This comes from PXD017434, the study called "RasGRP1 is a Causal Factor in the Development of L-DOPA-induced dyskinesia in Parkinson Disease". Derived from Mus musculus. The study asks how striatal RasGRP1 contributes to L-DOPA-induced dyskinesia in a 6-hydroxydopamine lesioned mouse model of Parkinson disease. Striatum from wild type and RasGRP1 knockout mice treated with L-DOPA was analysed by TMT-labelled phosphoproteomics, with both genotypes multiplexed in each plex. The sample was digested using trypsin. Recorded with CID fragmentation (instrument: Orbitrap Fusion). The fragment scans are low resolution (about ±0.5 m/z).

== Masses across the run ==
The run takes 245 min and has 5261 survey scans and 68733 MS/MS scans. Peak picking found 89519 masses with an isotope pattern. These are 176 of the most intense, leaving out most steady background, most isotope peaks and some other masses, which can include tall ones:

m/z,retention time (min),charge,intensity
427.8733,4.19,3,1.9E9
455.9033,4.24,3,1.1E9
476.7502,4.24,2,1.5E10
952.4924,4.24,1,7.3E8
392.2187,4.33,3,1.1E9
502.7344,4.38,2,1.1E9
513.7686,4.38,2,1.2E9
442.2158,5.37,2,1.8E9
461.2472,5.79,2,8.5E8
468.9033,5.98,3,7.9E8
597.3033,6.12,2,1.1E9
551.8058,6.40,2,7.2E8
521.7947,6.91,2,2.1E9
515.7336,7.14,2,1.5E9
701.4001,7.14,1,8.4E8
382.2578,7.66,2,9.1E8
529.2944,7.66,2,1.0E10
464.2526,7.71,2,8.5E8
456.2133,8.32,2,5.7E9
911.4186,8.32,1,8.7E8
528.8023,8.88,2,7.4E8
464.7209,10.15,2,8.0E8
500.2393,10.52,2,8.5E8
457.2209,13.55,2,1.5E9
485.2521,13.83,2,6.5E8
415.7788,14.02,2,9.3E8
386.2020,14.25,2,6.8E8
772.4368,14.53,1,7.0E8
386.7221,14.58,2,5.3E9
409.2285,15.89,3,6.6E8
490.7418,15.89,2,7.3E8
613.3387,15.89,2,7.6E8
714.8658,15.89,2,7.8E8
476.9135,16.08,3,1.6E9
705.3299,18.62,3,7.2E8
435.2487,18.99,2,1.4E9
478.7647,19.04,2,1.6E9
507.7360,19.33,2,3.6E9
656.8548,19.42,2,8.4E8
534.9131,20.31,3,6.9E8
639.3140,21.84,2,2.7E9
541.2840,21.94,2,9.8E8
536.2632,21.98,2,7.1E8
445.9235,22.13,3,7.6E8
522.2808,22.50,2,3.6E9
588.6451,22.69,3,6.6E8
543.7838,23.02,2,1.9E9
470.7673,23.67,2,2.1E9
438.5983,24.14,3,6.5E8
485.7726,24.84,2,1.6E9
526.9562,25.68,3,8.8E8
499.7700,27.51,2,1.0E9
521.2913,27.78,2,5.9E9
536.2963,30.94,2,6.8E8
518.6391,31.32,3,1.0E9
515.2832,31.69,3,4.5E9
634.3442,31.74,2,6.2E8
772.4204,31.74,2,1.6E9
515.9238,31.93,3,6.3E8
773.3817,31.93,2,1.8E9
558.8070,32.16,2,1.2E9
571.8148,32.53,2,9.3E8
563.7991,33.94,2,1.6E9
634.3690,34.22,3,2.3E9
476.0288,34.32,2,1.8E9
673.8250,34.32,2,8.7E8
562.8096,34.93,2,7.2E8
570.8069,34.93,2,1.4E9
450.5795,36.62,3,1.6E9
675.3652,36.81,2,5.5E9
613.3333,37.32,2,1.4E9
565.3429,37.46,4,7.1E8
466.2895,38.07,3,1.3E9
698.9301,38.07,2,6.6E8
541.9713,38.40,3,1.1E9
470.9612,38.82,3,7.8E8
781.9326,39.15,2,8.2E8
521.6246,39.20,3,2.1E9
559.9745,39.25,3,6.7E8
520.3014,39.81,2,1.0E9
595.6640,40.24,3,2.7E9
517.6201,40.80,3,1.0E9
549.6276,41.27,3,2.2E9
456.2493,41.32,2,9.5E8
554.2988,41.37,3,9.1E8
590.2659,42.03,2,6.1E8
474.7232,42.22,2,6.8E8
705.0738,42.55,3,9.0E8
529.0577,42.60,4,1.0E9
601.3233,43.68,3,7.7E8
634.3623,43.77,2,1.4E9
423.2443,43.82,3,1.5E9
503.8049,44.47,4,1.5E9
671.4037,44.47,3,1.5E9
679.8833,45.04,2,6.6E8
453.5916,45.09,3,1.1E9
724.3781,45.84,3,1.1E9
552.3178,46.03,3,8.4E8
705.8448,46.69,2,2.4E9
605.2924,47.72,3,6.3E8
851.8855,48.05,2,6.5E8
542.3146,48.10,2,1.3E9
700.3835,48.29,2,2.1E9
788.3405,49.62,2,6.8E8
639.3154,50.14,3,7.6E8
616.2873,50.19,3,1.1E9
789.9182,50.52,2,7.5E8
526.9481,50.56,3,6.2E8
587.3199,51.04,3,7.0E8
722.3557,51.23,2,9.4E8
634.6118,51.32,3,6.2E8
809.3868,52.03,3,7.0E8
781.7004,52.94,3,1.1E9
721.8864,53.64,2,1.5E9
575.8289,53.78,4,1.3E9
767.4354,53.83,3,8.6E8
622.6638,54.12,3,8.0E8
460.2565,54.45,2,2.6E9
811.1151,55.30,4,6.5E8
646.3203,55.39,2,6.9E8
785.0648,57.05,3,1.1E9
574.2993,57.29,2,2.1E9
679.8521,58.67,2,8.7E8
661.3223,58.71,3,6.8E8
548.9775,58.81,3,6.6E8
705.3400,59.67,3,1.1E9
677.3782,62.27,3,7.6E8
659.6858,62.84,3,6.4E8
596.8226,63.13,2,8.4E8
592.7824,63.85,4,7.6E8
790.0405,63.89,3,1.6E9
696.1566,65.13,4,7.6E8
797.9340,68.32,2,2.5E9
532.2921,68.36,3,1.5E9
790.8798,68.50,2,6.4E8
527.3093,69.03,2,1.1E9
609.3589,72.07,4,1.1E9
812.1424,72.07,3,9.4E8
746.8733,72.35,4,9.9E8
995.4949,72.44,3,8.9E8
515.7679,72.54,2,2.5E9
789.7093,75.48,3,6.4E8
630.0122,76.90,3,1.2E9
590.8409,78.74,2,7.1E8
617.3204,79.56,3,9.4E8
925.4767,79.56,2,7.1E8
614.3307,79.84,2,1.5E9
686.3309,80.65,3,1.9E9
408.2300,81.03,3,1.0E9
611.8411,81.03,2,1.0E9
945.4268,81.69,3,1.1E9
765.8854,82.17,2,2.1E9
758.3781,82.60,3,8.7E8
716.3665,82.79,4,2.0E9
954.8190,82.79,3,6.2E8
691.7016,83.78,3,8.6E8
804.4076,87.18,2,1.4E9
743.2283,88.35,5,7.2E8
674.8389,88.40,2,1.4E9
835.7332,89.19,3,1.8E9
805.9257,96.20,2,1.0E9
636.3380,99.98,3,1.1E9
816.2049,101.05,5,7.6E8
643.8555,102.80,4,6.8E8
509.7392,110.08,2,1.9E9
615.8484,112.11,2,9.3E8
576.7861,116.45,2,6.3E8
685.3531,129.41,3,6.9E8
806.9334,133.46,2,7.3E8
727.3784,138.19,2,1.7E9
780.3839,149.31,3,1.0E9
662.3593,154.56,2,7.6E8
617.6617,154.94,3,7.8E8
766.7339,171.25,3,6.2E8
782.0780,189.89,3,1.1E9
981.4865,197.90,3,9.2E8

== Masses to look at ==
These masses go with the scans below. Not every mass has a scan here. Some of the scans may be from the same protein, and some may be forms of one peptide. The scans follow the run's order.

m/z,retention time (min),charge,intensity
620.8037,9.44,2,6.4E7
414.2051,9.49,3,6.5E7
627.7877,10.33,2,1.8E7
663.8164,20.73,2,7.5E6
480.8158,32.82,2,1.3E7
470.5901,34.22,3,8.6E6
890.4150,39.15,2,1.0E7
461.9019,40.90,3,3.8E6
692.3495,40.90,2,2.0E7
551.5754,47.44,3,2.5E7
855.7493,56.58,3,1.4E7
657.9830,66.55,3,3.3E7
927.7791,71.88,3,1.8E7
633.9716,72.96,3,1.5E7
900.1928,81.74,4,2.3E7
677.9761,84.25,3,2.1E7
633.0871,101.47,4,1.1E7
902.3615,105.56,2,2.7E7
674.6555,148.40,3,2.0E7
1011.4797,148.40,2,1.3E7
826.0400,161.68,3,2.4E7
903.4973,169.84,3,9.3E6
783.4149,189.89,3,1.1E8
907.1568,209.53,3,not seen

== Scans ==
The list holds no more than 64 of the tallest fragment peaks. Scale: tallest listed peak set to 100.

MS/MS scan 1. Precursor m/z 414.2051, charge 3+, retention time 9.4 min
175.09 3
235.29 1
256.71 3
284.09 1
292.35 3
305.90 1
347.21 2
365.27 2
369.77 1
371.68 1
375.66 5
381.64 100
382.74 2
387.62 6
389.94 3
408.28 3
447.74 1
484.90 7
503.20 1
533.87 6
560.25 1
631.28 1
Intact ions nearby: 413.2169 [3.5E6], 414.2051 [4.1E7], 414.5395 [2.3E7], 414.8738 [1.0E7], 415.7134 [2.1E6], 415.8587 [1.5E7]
Interpretation: [TMT6plex]-RGS[Phospho]AGGVGDR
ID confidence: 0.99
From: Protein TMED8 (Tmed8, Q3UHI4)
Assignments: 175.09 is y1, 256.71 is b3-H3PO4^2, 292.35 is b4-H3PO4^2, 381.64 is precursor-H3PO4^3, 408.28 is precursor-H2O^3, 484.90 is b9-H3PO4^2, 503.20 is y5, 533.87 is b9^2, 560.25 is y6, 631.28 is y7

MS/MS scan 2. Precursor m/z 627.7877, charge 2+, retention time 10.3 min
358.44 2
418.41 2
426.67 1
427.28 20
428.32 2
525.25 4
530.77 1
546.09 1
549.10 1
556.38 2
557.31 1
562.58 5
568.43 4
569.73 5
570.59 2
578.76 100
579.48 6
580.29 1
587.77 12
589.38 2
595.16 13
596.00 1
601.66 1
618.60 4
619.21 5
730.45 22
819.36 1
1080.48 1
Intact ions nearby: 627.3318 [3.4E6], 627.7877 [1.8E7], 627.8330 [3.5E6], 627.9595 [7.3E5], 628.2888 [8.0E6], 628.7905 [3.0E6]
Interpretation: [TMT6plex]-QS[Phospho]PSQNER
ID confidence: 0.99
From: Adenomatous polyposis coli protein (Apc, Q61315)
Assignments: 427.28 is b2-H3PO4, 428.32 is b2-H3PO4+i, 525.25 is b2, 578.76 is precursor-H3PO4^2, 730.45 is y6

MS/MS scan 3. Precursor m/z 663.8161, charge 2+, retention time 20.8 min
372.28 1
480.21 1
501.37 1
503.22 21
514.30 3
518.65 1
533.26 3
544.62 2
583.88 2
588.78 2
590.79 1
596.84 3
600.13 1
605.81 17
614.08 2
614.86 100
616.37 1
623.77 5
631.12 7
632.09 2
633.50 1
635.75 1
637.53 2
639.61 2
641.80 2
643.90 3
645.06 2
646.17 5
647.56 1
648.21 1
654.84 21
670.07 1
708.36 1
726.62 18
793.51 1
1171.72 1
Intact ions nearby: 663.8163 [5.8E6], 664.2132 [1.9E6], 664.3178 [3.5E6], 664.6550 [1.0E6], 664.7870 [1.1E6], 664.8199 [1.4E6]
Interpretation: [TMT6plex]-AAPTSS[Phospho]PGSSR
ID confidence: 0.70
Runners-up: [TMT6plex]-AAPTS[Phospho]SPGSSR (prob. 0.10); [TMT6plex]-AAPT[Phospho]SSPGSSR (prob. 0.05)
Same sequence; the site is what is uncertain.
From: DNA mismatch repair protein Mlh1 (Mlh1, Q9JK91)
Assignments (top candidate): 503.22 is y5, 614.86 is precursor-H3PO4^2, 639.61 is b5-H2O, 654.84 is precursor-H2O^2, 726.62 is b6-H3PO4

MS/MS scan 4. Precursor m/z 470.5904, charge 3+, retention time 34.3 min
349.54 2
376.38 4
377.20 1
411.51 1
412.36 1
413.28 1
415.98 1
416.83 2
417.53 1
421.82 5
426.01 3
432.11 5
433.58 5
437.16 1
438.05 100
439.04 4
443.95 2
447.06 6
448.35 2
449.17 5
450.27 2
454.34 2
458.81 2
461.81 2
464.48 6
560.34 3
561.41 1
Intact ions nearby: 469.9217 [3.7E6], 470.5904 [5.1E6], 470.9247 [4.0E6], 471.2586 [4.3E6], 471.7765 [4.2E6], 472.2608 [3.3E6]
Interpretation: [TMT6plex]-QS[Phospho]TSHLAK[TMT6plex]
ID confidence: 0.35
Runners-up: [TMT6plex]-QSTS[Phospho]HLAK[TMT6plex] (prob. 0.35); [TMT6plex]-QST[Phospho]SHLAK[TMT6plex] (prob. 0.20)
Same sequence; the site is what is uncertain.
From: Sorting nexin-11 (Snx11, Q91WL6)
Assignments (top candidate): 438.05 is precursor-H3PO4^3, 560.34 is y3, 561.41 is y3+i

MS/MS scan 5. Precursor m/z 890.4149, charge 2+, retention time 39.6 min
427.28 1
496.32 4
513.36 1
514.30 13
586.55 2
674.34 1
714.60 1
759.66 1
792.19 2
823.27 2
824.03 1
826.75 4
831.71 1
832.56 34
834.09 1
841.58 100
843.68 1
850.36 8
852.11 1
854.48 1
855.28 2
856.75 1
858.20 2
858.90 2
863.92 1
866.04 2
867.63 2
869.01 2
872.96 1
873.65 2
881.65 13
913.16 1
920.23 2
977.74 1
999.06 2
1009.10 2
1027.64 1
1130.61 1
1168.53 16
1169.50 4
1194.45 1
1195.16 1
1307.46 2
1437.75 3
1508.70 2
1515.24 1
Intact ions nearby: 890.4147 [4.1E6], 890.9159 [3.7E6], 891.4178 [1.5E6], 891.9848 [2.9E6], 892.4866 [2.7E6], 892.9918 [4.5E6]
Interpretation: [TMT6plex]-AGSS[Phospho]PTQGAQNEAPR
ID confidence: 0.60
Runners-up: [TMT6plex]-AGS[Phospho]SPTQGAQNEAPR (prob. 0.25)
Same sequence; the site is what is uncertain.
From: Transcription factor 20 (Tcf20, Q9EPQ8)
Assignments (top candidate): 514.30 is b4-H3PO4, 841.58 is precursor-H3PO4^2, 881.65 is precursor-H2O^2, 920.23 is b7-H2O, 1168.53 is y11, 1169.50 is y11+i, 1437.75 is b12

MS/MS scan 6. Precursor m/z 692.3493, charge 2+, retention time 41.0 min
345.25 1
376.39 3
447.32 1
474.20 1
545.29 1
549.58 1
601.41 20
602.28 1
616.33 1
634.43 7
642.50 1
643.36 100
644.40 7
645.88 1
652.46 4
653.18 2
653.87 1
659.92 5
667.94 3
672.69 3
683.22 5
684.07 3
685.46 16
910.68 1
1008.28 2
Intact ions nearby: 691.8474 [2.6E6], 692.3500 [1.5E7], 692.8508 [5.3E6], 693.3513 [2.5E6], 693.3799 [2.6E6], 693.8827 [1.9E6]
Interpretation: [TMT6plex]-DEAAS[Phospho]PGAK[TMT6plex]
ID confidence: 0.99
From: Transcription factor 20 (Tcf20, Q9EPQ8)
Assignments: 345.25 is b1, 376.39 is y1, 447.32 is y2, 545.29 is b3, 601.41 is y4, 602.28 is y4+i, 616.33 is b4, 643.36 is precursor-H3PO4^2, 683.22 is precursor-H2O^2, 685.46 is b5-H3PO4

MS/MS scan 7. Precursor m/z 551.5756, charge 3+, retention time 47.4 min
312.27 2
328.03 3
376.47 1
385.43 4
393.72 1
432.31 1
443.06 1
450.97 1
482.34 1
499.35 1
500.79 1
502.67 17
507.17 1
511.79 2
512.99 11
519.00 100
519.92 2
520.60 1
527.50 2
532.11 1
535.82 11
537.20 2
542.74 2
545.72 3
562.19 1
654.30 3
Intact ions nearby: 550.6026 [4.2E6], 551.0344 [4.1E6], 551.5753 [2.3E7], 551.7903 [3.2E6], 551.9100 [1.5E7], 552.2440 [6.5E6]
Interpretation: [TMT6plex]-SDGS[Phospho]LDDGDGIHR
ID confidence: 0.80
Runners-up: [TMT6plex]-S[Phospho]DGSLDDGDGIHR (prob. 0.20)
Same sequence; the site is what is uncertain.
From: Serine incorporator 1 (Serinc1, Q9QZI8)
Assignments (top candidate): 328.03 is y6^2, 519.00 is precursor-H3PO4^3, 545.72 is precursor-H2O^3, 654.30 is y6

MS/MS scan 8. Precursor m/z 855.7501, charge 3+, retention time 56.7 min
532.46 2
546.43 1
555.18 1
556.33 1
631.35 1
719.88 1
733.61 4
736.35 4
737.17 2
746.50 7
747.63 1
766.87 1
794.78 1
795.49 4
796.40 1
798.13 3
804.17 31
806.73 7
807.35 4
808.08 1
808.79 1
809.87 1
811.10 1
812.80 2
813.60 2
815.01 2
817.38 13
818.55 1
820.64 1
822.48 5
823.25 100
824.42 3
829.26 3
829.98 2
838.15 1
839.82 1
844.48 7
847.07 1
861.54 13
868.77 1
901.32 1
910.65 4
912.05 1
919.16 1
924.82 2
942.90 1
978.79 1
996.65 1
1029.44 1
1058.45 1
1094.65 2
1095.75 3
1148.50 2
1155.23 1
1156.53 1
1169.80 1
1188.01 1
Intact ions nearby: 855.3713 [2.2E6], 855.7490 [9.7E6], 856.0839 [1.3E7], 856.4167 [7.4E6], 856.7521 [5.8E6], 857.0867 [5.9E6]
Interpretation: [TMT6plex]-GSQEDDPAASQRPPSNS[Phospho]GVK[TMT6plex]
ID confidence: 0.60
Runners-up: [TMT6plex]-GSQEDDPAASQRPPS[Phospho]NSGVK[TMT6plex] (prob. 0.35)
Same sequence; the site is what is uncertain.
From: Transcription factor 20 (Tcf20, Q9EPQ8)
Assignments (top candidate): 733.61 is y11^2, 736.35 is b12^2, 746.50 is b5, 747.63 is b5+i, 804.17 is y14-H3PO4^2, 823.25 is precursor-H3PO4^3, 861.54 is b6, 910.65 is y15^2, 1095.75 is b19^2

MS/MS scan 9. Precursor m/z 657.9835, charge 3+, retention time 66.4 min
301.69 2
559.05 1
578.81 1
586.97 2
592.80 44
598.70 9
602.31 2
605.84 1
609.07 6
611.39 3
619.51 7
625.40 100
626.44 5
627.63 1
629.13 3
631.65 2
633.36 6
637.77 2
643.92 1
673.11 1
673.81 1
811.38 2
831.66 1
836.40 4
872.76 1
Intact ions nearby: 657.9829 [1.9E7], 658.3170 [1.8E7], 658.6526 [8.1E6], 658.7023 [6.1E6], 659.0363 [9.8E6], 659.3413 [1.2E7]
Interpretation: no reliable match

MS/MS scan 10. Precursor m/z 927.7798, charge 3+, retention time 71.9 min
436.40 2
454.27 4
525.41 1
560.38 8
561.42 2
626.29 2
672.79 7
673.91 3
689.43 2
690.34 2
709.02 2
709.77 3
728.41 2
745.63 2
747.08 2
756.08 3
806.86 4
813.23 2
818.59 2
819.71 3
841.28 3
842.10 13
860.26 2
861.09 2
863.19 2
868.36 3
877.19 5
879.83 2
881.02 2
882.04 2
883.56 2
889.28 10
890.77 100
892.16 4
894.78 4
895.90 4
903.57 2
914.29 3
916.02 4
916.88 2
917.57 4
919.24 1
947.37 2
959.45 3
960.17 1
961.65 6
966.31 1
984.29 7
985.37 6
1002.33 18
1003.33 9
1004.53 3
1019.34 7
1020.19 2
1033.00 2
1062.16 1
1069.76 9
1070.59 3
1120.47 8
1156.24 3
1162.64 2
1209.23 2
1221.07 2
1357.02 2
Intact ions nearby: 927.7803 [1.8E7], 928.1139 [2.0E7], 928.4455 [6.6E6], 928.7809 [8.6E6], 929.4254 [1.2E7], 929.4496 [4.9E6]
Interpretation: unknown

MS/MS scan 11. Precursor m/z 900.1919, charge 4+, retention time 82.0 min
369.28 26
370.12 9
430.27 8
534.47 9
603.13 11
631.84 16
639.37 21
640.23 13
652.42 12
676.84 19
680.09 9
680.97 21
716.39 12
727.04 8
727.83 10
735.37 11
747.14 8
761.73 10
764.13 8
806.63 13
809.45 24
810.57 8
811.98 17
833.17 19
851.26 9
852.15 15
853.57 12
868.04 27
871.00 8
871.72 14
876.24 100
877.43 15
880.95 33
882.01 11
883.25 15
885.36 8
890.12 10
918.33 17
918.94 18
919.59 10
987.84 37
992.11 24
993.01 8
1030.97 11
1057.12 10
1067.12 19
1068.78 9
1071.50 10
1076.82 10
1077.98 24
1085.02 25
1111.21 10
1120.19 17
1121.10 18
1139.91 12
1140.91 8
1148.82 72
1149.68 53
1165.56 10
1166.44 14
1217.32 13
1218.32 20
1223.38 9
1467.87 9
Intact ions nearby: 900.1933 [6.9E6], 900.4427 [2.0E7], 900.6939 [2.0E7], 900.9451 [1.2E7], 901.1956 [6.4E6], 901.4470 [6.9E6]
Interpretation: [TMT6plex]-SLEPS[Phospho]ENVHGAGGAFPASQTPSK[TMT6plex]PASADGHR
ID confidence: 0.45
Runners-up: [TMT6plex]-S[Phospho]LEPSENVHGAGGAFPASQTPSK[TMT6plex]PASADGHR (prob. 0.45)
Same sequence; the site is what is uncertain.
From: Proto-oncogene tyrosine-protein kinase Src (Src, P05480)
Assignments (top candidate): 369.28 is y3, 370.12 is y3+i, 430.27 is b2, 603.13 is b9-H3PO4^2, 727.04 is y12^2, 811.98 is y23^3, 833.17 is b15-H3PO4^2, 918.94 is y16^2, 992.11 is y17^2, 1057.12 is y29^3, 1085.02 is y20^2, 1120.19 is y21^2, 1148.82 is y22^2, 1165.56 is b8, 1217.32 is y23^2

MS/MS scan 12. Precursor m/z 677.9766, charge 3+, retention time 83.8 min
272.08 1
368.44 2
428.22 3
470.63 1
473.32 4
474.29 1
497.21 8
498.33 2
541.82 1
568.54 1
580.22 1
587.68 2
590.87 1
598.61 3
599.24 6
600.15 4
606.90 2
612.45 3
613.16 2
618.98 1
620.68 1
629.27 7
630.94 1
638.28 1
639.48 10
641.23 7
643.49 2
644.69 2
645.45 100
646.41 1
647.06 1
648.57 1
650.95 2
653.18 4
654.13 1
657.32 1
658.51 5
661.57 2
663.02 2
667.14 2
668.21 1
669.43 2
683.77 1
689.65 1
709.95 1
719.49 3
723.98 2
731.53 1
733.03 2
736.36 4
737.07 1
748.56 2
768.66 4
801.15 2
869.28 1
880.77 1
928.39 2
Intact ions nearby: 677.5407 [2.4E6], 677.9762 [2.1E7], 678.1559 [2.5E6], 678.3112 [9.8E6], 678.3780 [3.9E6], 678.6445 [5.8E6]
Interpretation: [TMT6plex]-ENPPS[Phospho]PPTS[Phospho]PAAPQPR
ID confidence: 0.75
Runners-up: [TMT6plex]-ENPPSPPT[Phospho]S[Phospho]PAAPQPR (prob. 0.15); [TMT6plex]-ENPPS[Phospho]PPT[Phospho]SPAAPQPR (prob. 0.10)
Same sequence; the site is what is uncertain.
From: Swi5-dependent recombination DNA repair protein 1 homolog (Sfr1, Q8BP27)
Assignments (top candidate): 473.32 is b2, 474.29 is b2+i, 497.21 is y4, 498.33 is y4+i, 639.48 is y6, 645.45 is precursor-H3PO4^3, 733.03 is b11^2

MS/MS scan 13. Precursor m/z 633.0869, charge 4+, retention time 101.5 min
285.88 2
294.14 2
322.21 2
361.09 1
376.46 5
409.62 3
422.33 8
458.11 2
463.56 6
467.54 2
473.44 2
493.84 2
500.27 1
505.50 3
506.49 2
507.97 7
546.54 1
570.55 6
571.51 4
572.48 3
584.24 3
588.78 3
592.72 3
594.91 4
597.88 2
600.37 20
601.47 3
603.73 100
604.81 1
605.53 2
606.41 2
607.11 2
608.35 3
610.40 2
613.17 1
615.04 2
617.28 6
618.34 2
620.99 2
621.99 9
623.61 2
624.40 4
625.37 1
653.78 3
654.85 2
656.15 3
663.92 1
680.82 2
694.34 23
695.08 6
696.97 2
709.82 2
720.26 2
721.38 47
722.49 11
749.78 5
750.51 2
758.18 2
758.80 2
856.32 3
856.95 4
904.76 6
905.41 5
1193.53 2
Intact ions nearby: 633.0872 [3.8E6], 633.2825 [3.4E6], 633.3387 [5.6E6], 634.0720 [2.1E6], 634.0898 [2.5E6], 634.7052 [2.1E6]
Interpretation: [TMT6plex]-TYQVPPVQPAS[Phospho]PGSHNALK[TMT6plex]
ID confidence: 0.70
Runners-up: [TMT6plex]-TYQVPPVQPASPGS[Phospho]HNALK[TMT6plex] (prob. 0.25)
Same sequence; the site is what is uncertain.
From: WD repeat-containing protein 7 (Wdr7, Q920I9)
Assignments (top candidate): 603.73 is y15^3, 621.99 is b3, 694.34 is y11^2, 721.38 is b4, 722.49 is b4+i

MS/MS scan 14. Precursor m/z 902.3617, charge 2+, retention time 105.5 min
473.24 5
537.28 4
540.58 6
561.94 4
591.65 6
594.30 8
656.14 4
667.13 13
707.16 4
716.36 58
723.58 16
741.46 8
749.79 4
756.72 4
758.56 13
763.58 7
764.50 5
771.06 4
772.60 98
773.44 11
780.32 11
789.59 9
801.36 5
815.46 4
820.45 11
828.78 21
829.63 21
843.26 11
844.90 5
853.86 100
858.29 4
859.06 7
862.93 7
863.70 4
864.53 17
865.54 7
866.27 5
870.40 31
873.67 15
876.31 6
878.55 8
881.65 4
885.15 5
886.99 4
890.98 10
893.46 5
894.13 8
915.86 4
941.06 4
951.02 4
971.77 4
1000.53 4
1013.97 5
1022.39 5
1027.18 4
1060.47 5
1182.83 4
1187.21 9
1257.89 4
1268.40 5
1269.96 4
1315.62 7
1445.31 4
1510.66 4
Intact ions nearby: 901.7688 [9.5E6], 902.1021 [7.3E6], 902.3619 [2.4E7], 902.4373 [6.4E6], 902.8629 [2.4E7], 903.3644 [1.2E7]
Interpretation: [TMT6plex]-SGYHDDS[Phospho]DEDLLE
ID confidence: 0.60
Runners-up: [TMT6plex]-S[Phospho]GYHDDSDEDLLE (prob. 0.35)
Same sequence; the site is what is uncertain.
From: Sortilin (Sort1, Q6PHU5)
Assignments (top candidate): 537.28 is b3, 667.13 is b10-H3PO4^2 or y11-H3PO4^2, 723.58 is b11-H3PO4^2, 772.60 is b11^2, 780.32 is b12-H3PO4^2, 789.59 is b5, 828.78 is b12^2, 853.86 is precursor-H3PO4^2, 893.46 is precursor-H2O^2, 1315.62 is b9

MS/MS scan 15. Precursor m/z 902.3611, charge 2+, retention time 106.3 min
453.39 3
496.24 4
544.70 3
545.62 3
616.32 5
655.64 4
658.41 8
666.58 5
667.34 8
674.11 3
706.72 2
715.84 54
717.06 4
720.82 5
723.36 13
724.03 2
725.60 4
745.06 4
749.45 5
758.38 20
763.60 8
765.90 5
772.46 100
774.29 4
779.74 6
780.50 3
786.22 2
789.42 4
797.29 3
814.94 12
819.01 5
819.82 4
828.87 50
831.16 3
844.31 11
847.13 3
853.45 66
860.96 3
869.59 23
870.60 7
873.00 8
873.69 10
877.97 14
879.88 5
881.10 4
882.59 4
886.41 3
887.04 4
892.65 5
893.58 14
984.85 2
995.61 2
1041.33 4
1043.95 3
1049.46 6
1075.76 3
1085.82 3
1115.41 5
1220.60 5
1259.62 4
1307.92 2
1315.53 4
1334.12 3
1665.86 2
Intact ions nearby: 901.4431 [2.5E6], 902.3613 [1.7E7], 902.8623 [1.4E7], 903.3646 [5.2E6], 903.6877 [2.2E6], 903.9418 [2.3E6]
Interpretation: [TMT6plex]-SGYHDDS[Phospho]DEDLLE
ID confidence: 0.55
Runners-up: [TMT6plex]-S[Phospho]GYHDDSDEDLLE (prob. 0.30)
Same sequence; the site is what is uncertain.
From: Sortilin (Sort1, Q6PHU5)
Assignments (top candidate): 544.70 is b8-H3PO4^2, 715.84 is y11^2 or b10^2, 723.36 is b11-H3PO4^2, 763.60 is b11-H2O^2, 772.46 is b11^2, 789.42 is b5, 828.87 is b12^2, 853.45 is precursor-H3PO4^2, 886.41 is b6-H2O, 893.58 is precursor-H2O^2, 1315.53 is b9

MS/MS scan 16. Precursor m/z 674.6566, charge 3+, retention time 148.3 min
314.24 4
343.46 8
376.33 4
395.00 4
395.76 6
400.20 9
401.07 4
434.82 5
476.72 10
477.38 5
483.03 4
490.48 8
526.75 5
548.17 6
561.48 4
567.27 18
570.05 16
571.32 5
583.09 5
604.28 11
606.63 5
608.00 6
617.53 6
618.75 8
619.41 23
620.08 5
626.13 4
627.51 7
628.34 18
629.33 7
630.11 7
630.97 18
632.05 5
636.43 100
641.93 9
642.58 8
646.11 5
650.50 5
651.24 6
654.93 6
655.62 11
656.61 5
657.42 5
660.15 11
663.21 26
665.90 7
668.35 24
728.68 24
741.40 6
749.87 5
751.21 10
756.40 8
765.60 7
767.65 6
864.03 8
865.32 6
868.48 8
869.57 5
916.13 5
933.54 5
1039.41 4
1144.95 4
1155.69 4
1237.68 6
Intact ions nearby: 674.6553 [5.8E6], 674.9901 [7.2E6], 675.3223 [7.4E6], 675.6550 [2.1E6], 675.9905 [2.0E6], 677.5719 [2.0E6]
Interpretation: [TMT6plex]-LFGGFNSSDTVTS[Phospho]PQR
ID confidence: 0.98
From: Proto-oncogene tyrosine-protein kinase Src (Src, P05480)
Assignments: 343.46 is b1, 400.20 is y3, 490.48 is b2, 567.27 is y4, 604.28 is b4, 619.41 is b10-H2O^2, 628.34 is b10^2, 636.43 is y11^2, 668.35 is y5, 728.68 is b12^2, 868.48 is y7, 869.57 is y7+i, 1237.68 is b10-H2O

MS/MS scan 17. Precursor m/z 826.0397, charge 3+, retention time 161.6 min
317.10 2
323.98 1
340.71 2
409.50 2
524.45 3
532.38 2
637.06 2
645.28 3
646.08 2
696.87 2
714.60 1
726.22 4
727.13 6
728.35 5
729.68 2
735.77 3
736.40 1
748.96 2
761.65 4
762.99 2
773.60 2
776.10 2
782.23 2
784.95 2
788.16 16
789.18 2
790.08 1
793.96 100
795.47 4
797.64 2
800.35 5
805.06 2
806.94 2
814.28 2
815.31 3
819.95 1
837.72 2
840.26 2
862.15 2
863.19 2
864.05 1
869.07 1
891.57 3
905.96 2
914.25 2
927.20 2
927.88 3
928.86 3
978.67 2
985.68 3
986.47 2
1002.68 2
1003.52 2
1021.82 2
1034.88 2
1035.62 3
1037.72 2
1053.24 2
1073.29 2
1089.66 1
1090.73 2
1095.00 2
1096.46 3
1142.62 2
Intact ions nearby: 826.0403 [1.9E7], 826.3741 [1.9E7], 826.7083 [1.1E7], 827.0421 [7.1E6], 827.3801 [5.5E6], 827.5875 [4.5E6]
Interpretation: [TMT6plex]-C[Carbamidomethyl]FLM[Oxidation]AYRVEPSFC[Carbamidomethyl]DS[Phospho]LR
ID confidence: 0.30
Runners-up: [TMT6plex]-C[Carbamidomethyl]FLM[Oxidation]AYRVEPS[Phospho]FC[Carbamidomethyl]DSLR (prob. 0.05)
Same sequence; the site is what is uncertain.
From: Bromodomain adjacent to zinc finger domain protein 2A (Baz2a, A0A1W2P6X9), if the peptide is right
Assignments (top candidate): 645.28 is y10^2, 800.35 is b11^2

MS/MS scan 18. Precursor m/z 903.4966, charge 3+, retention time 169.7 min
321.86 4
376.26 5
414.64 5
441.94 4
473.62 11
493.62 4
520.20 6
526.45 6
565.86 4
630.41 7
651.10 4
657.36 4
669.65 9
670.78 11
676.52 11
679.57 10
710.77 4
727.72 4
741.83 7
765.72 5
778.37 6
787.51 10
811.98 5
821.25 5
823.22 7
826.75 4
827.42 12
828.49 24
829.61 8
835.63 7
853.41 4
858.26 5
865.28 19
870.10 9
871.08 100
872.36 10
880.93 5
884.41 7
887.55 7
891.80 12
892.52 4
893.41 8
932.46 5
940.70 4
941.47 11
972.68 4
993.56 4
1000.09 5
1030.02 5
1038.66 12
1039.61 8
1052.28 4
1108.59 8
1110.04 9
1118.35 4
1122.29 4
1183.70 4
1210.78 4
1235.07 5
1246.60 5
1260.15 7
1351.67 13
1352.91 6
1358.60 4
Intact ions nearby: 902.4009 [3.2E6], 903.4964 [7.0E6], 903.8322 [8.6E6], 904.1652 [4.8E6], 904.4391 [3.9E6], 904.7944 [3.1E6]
Interpretation: [TMT6plex]-LK[TMT6plex]S[Phospho]LFTEPSEPLPEEPK[TMT6plex]
ID confidence: 0.85
Runners-up: [TMT6plex]-LK[TMT6plex]SLFT[Phospho]EPSEPLPEEPK[TMT6plex] (prob. 0.15)
Same sequence; the site is what is uncertain.
From: Probable proton-coupled zinc antiporter SLC30A3 (Slc30a3, P97441)
Assignments (top candidate): 376.26 is y1, 441.94 is b4-H3PO4^2, 473.62 is y2, 565.86 is b6-H3PO4^2, 630.41 is b7-H3PO4^2, 676.52 is y10^2, 827.42 is b10-NH3^2 or b10-H2O^2, 828.49 is y5, 829.61 is y5+i, 835.63 is b11-H3PO4^2, 865.28 is y13^2, 871.08 is precursor-H3PO4^3, 891.80 is b12-H3PO4^2, 940.70 is b13-H3PO4^2, 941.47 is y6, 1038.66 is y7, 1039.61 is y7+i, 1110.04 is b15-NH3^2 or b15-H2O^2, 1118.35 is b16-H3PO4^2, 1183.70 is y16^2, 1210.78 is b6-H2O, 1351.67 is y10

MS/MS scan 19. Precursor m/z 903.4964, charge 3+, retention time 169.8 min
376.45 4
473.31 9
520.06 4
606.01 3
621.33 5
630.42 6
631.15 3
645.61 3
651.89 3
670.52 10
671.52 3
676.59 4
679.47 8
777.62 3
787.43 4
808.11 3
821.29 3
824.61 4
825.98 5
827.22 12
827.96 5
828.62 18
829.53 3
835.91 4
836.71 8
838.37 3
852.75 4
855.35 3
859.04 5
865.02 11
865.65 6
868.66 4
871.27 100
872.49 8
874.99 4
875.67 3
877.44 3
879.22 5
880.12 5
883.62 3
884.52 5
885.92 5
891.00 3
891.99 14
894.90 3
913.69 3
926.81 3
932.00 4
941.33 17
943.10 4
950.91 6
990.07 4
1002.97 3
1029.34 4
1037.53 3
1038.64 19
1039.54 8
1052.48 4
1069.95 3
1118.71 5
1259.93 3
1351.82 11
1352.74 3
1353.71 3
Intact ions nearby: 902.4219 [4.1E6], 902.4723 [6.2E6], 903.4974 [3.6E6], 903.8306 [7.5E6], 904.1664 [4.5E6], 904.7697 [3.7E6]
Same precursor as scan 18 and at about the same time. Recurring here: scan 18's y1, y2, y5, y7, y10, y10^2 and y13^2.
Interpretation: [TMT6plex]-LK[TMT6plex]S[Phospho]LFTEPSEPLPEEPK[TMT6plex]
ID confidence: 0.70
Runners-up: [TMT6plex]-LK[TMT6plex]SLFT[Phospho]EPSEPLPEEPK[TMT6plex] (prob. 0.25)
Same sequence; the site is what is uncertain.
From: Probable proton-coupled zinc antiporter SLC30A3 (Slc30a3, P97441)
Assignments (top candidate): 376.45 is y1, 473.31 is y2, 630.42 is b7-H3PO4^2, 670.52 is b7-H2O^2 or b14-H3PO4^3, 676.59 is y10^2, 827.22 is b10-H2O^2, 828.62 is y5, 829.53 is y5+i, 865.02 is y13^2, 871.27 is precursor-H3PO4^3, 884.52 is b11^2, 891.99 is b12-H3PO4^2, 1038.64 is y7, 1039.54 is y7+i, 1069.95 is b15-H3PO4^2, 1259.93 is b7-H3PO4, 1351.82 is y10, 1352.74 is y10+i

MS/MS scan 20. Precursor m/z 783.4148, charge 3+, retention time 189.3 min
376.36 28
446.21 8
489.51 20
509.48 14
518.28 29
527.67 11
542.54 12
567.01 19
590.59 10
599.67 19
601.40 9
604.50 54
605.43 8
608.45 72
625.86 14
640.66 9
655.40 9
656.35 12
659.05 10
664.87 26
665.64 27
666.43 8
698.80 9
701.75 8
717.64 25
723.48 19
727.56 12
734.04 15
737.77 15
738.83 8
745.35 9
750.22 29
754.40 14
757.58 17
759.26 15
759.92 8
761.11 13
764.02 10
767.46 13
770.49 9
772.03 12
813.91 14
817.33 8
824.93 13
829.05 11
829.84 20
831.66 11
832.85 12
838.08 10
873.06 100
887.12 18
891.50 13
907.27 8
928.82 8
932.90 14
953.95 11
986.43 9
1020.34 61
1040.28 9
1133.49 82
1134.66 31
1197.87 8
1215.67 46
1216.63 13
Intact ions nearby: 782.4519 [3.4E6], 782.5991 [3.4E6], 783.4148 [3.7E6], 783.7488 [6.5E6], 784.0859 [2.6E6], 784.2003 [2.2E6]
Interpretation: [TMT6plex]-GPAST[Phospho]PAELPWTNIDLK[TMT6plex]
ID confidence: 0.80
Runners-up: [TMT6plex]-GPAS[Phospho]TPAELPWTNIDLK[TMT6plex] (prob. 0.20)
Same sequence; the site is what is uncertain.
From: Tectonin beta-propeller repeat-containing protein 1 (Tecpr1, Q80VP0)
Assignments (top candidate): 376.36 is y1, 446.21 is b7^2, 489.51 is y2, 542.54 is b4, 567.01 is b10-H3PO4^2, 604.50 is y3, 605.43 is y3+i, 608.45 is y8^2, 664.87 is y9^2, 717.64 is y4, 723.48 is b5, 767.46 is b13-H3PO4^2, 813.91 is y12^2, 831.66 is y5, 873.06 is b14^2, 891.50 is b7, 1020.34 is b8, 1133.49 is b9, 1134.66 is b9+i, 1215.67 is y8, 1216.63 is y8+i

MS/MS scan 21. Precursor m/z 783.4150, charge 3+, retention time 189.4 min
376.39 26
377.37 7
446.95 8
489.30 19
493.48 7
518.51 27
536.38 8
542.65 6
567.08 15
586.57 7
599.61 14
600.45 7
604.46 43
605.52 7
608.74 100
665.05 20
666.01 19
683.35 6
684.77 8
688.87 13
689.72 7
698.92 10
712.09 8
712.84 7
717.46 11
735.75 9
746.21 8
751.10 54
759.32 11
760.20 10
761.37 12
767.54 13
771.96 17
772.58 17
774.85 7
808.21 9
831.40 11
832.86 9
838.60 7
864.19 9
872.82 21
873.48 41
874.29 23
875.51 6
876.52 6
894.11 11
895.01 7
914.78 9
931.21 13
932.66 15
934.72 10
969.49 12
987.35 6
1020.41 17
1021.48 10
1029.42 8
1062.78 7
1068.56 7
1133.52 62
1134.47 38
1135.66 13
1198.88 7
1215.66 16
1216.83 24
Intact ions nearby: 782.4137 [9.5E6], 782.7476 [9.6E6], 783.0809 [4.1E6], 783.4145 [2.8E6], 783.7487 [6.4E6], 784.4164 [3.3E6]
Interpretation: [TMT6plex]-GPAST[Phospho]PAELPWTNIDLK[TMT6plex]
ID confidence: 0.75
Runners-up: [TMT6plex]-GPAS[Phospho]TPAELPWTNIDLK[TMT6plex] (prob. 0.20)
Same sequence; the site is what is uncertain.
From: Tectonin beta-propeller repeat-containing protein 1 (Tecpr1, Q80VP0)
Assignments (top candidate): 376.39 is y1, 377.37 is y1+i, 489.30 is y2, 518.51 is b9-H3PO4^2, 567.08 is b10-H3PO4^2 or b9^2, 604.46 is y3, 605.52 is y3+i, 608.74 is y8^2, 665.05 is y9^2, 717.46 is y4, 751.10 is precursor-H3PO4^3, 759.32 is b12^2, 767.54 is b13-H3PO4^2, 831.40 is y5, 872.82 is b14^2, 932.66 is y6, 1020.41 is b8, 1021.48 is b8+i, 1133.52 is b9, 1134.47 is b9+i, 1215.66 is y8

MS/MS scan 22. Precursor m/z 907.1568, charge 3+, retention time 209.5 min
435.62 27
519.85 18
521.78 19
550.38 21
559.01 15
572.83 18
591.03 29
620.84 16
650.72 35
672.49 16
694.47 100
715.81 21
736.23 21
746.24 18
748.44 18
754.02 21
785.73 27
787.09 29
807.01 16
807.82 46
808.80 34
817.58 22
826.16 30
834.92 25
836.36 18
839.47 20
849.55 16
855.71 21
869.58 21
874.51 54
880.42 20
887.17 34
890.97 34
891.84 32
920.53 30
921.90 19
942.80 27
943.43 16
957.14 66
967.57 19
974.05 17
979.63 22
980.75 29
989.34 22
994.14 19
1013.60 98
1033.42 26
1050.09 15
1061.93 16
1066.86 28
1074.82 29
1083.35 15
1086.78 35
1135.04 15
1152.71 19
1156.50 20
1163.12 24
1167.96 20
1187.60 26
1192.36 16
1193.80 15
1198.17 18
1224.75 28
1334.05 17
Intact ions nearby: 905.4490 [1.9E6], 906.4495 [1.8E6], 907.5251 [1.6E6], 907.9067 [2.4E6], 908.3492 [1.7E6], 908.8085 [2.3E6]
Interpretation: [TMT6plex]-SES[Phospho]PEPGYVVTSSGLLLPVLLPR
ID confidence: 0.50
Runners-up: [TMT6plex]-SESPEPGY[Phospho]VVTSSGLLLPVLLPR (prob. 0.30)
Same sequence; the site is what is uncertain.
From: Alsin (Als2, Q920R0), if the peptide is right
Assignments (top candidate): 694.47 is y6, 839.47 is b5, 874.51 is precursor-H3PO4^3, 920.53 is y8, 957.14 is b16^2, 1013.60 is b17^2, 1061.93 is b18^2, 1156.50 is b8

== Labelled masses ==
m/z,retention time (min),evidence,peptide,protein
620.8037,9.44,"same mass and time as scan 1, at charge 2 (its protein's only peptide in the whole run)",[TMT6plex]-RGS[Phospho]AGGVGDR,Tmed8 (rests on one peptide)
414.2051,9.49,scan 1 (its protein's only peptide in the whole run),[TMT6plex]-RGS[Phospho]AGGVGDR,Tmed8 (rests on one peptide)
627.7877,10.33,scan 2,[TMT6plex]-QS[Phospho]PSQNER,Apc
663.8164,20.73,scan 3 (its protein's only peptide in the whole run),[TMT6plex]-AAPTSS[Phospho]PGSSR (site uncertain),Mlh1 (rests on one peptide)
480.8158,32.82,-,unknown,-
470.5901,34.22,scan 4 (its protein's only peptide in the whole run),[TMT6plex]-QS[Phospho]TSHLAK[TMT6plex] (site uncertain),Snx11 (rests on one peptide)
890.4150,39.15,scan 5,[TMT6plex]-AGSS[Phospho]PTQGAQNEAPR (site uncertain),Tcf20
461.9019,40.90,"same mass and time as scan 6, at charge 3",[TMT6plex]-DEAAS[Phospho]PGAK[TMT6plex],Tcf20
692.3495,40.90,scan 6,[TMT6plex]-DEAAS[Phospho]PGAK[TMT6plex],Tcf20
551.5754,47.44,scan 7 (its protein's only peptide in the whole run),[TMT6plex]-SDGS[Phospho]LDDGDGIHR (site uncertain),Serinc1 (rests on one peptide)
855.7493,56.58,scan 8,[TMT6plex]-GSQEDDPAASQRPPSNS[Phospho]GVK[TMT6plex] (site uncertain),Tcf20
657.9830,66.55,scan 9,unknown,-
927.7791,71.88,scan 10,unknown,-
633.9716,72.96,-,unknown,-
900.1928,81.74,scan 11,[TMT6plex]-SLEPS[Phospho]ENVHGAGGAFPASQTPSK[TMT6plex]PASADGHR (site uncertain),Src
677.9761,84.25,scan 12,[TMT6plex]-ENPPS[Phospho]PPTS[Phospho]PAAPQPR (site uncertain),Sfr1
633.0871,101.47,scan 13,[TMT6plex]-TYQVPPVQPAS[Phospho]PGSHNALK[TMT6plex] (site uncertain),Wdr7
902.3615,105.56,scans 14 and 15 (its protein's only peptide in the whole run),[TMT6plex]-SGYHDDS[Phospho]DEDLLE (site uncertain),Sort1 (rests on one peptide)
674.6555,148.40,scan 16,[TMT6plex]-LFGGFNSSDTVTS[Phospho]PQR,Src
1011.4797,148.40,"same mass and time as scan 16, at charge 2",[TMT6plex]-LFGGFNSSDTVTS[Phospho]PQR,Src
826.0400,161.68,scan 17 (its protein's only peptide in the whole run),[TMT6plex]-C[Carbamidomethyl]FLM[Oxidation]AYRVEPSFC[Carbamidomethyl]DS[Phospho]LR (only a guess),"Baz2a, if the peptide is right (rests on one peptide)"
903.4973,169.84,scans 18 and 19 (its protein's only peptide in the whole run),[TMT6plex]-LK[TMT6plex]S[Phospho]LFTEPSEPLPEEPK[TMT6plex] (site uncertain),Slc30a3 (rests on one peptide)
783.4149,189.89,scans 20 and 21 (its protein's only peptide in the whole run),[TMT6plex]-GPAST[Phospho]PAELPWTNIDLK[TMT6plex] (site uncertain),Tecpr1 (rests on one peptide)
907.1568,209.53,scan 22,[TMT6plex]-SES[Phospho]PEPGYVVTSSGLLLPVLLPR (uncertain),"Als2, if the peptide is right"

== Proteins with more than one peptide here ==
- Scans 5, 6 and 8: 3 peptides of Transcription factor 20 (Tcf20, Q9EPQ8). These scans cover residues 585-599, 608-616 and 655-674 of its 1987 residues.
- Scans 11 and 16: 2 peptides of Proto-oncogene tyrosine-protein kinase Src (Src, P05480). These scans cover residues 17-47 and 62-77 of its 535 residues.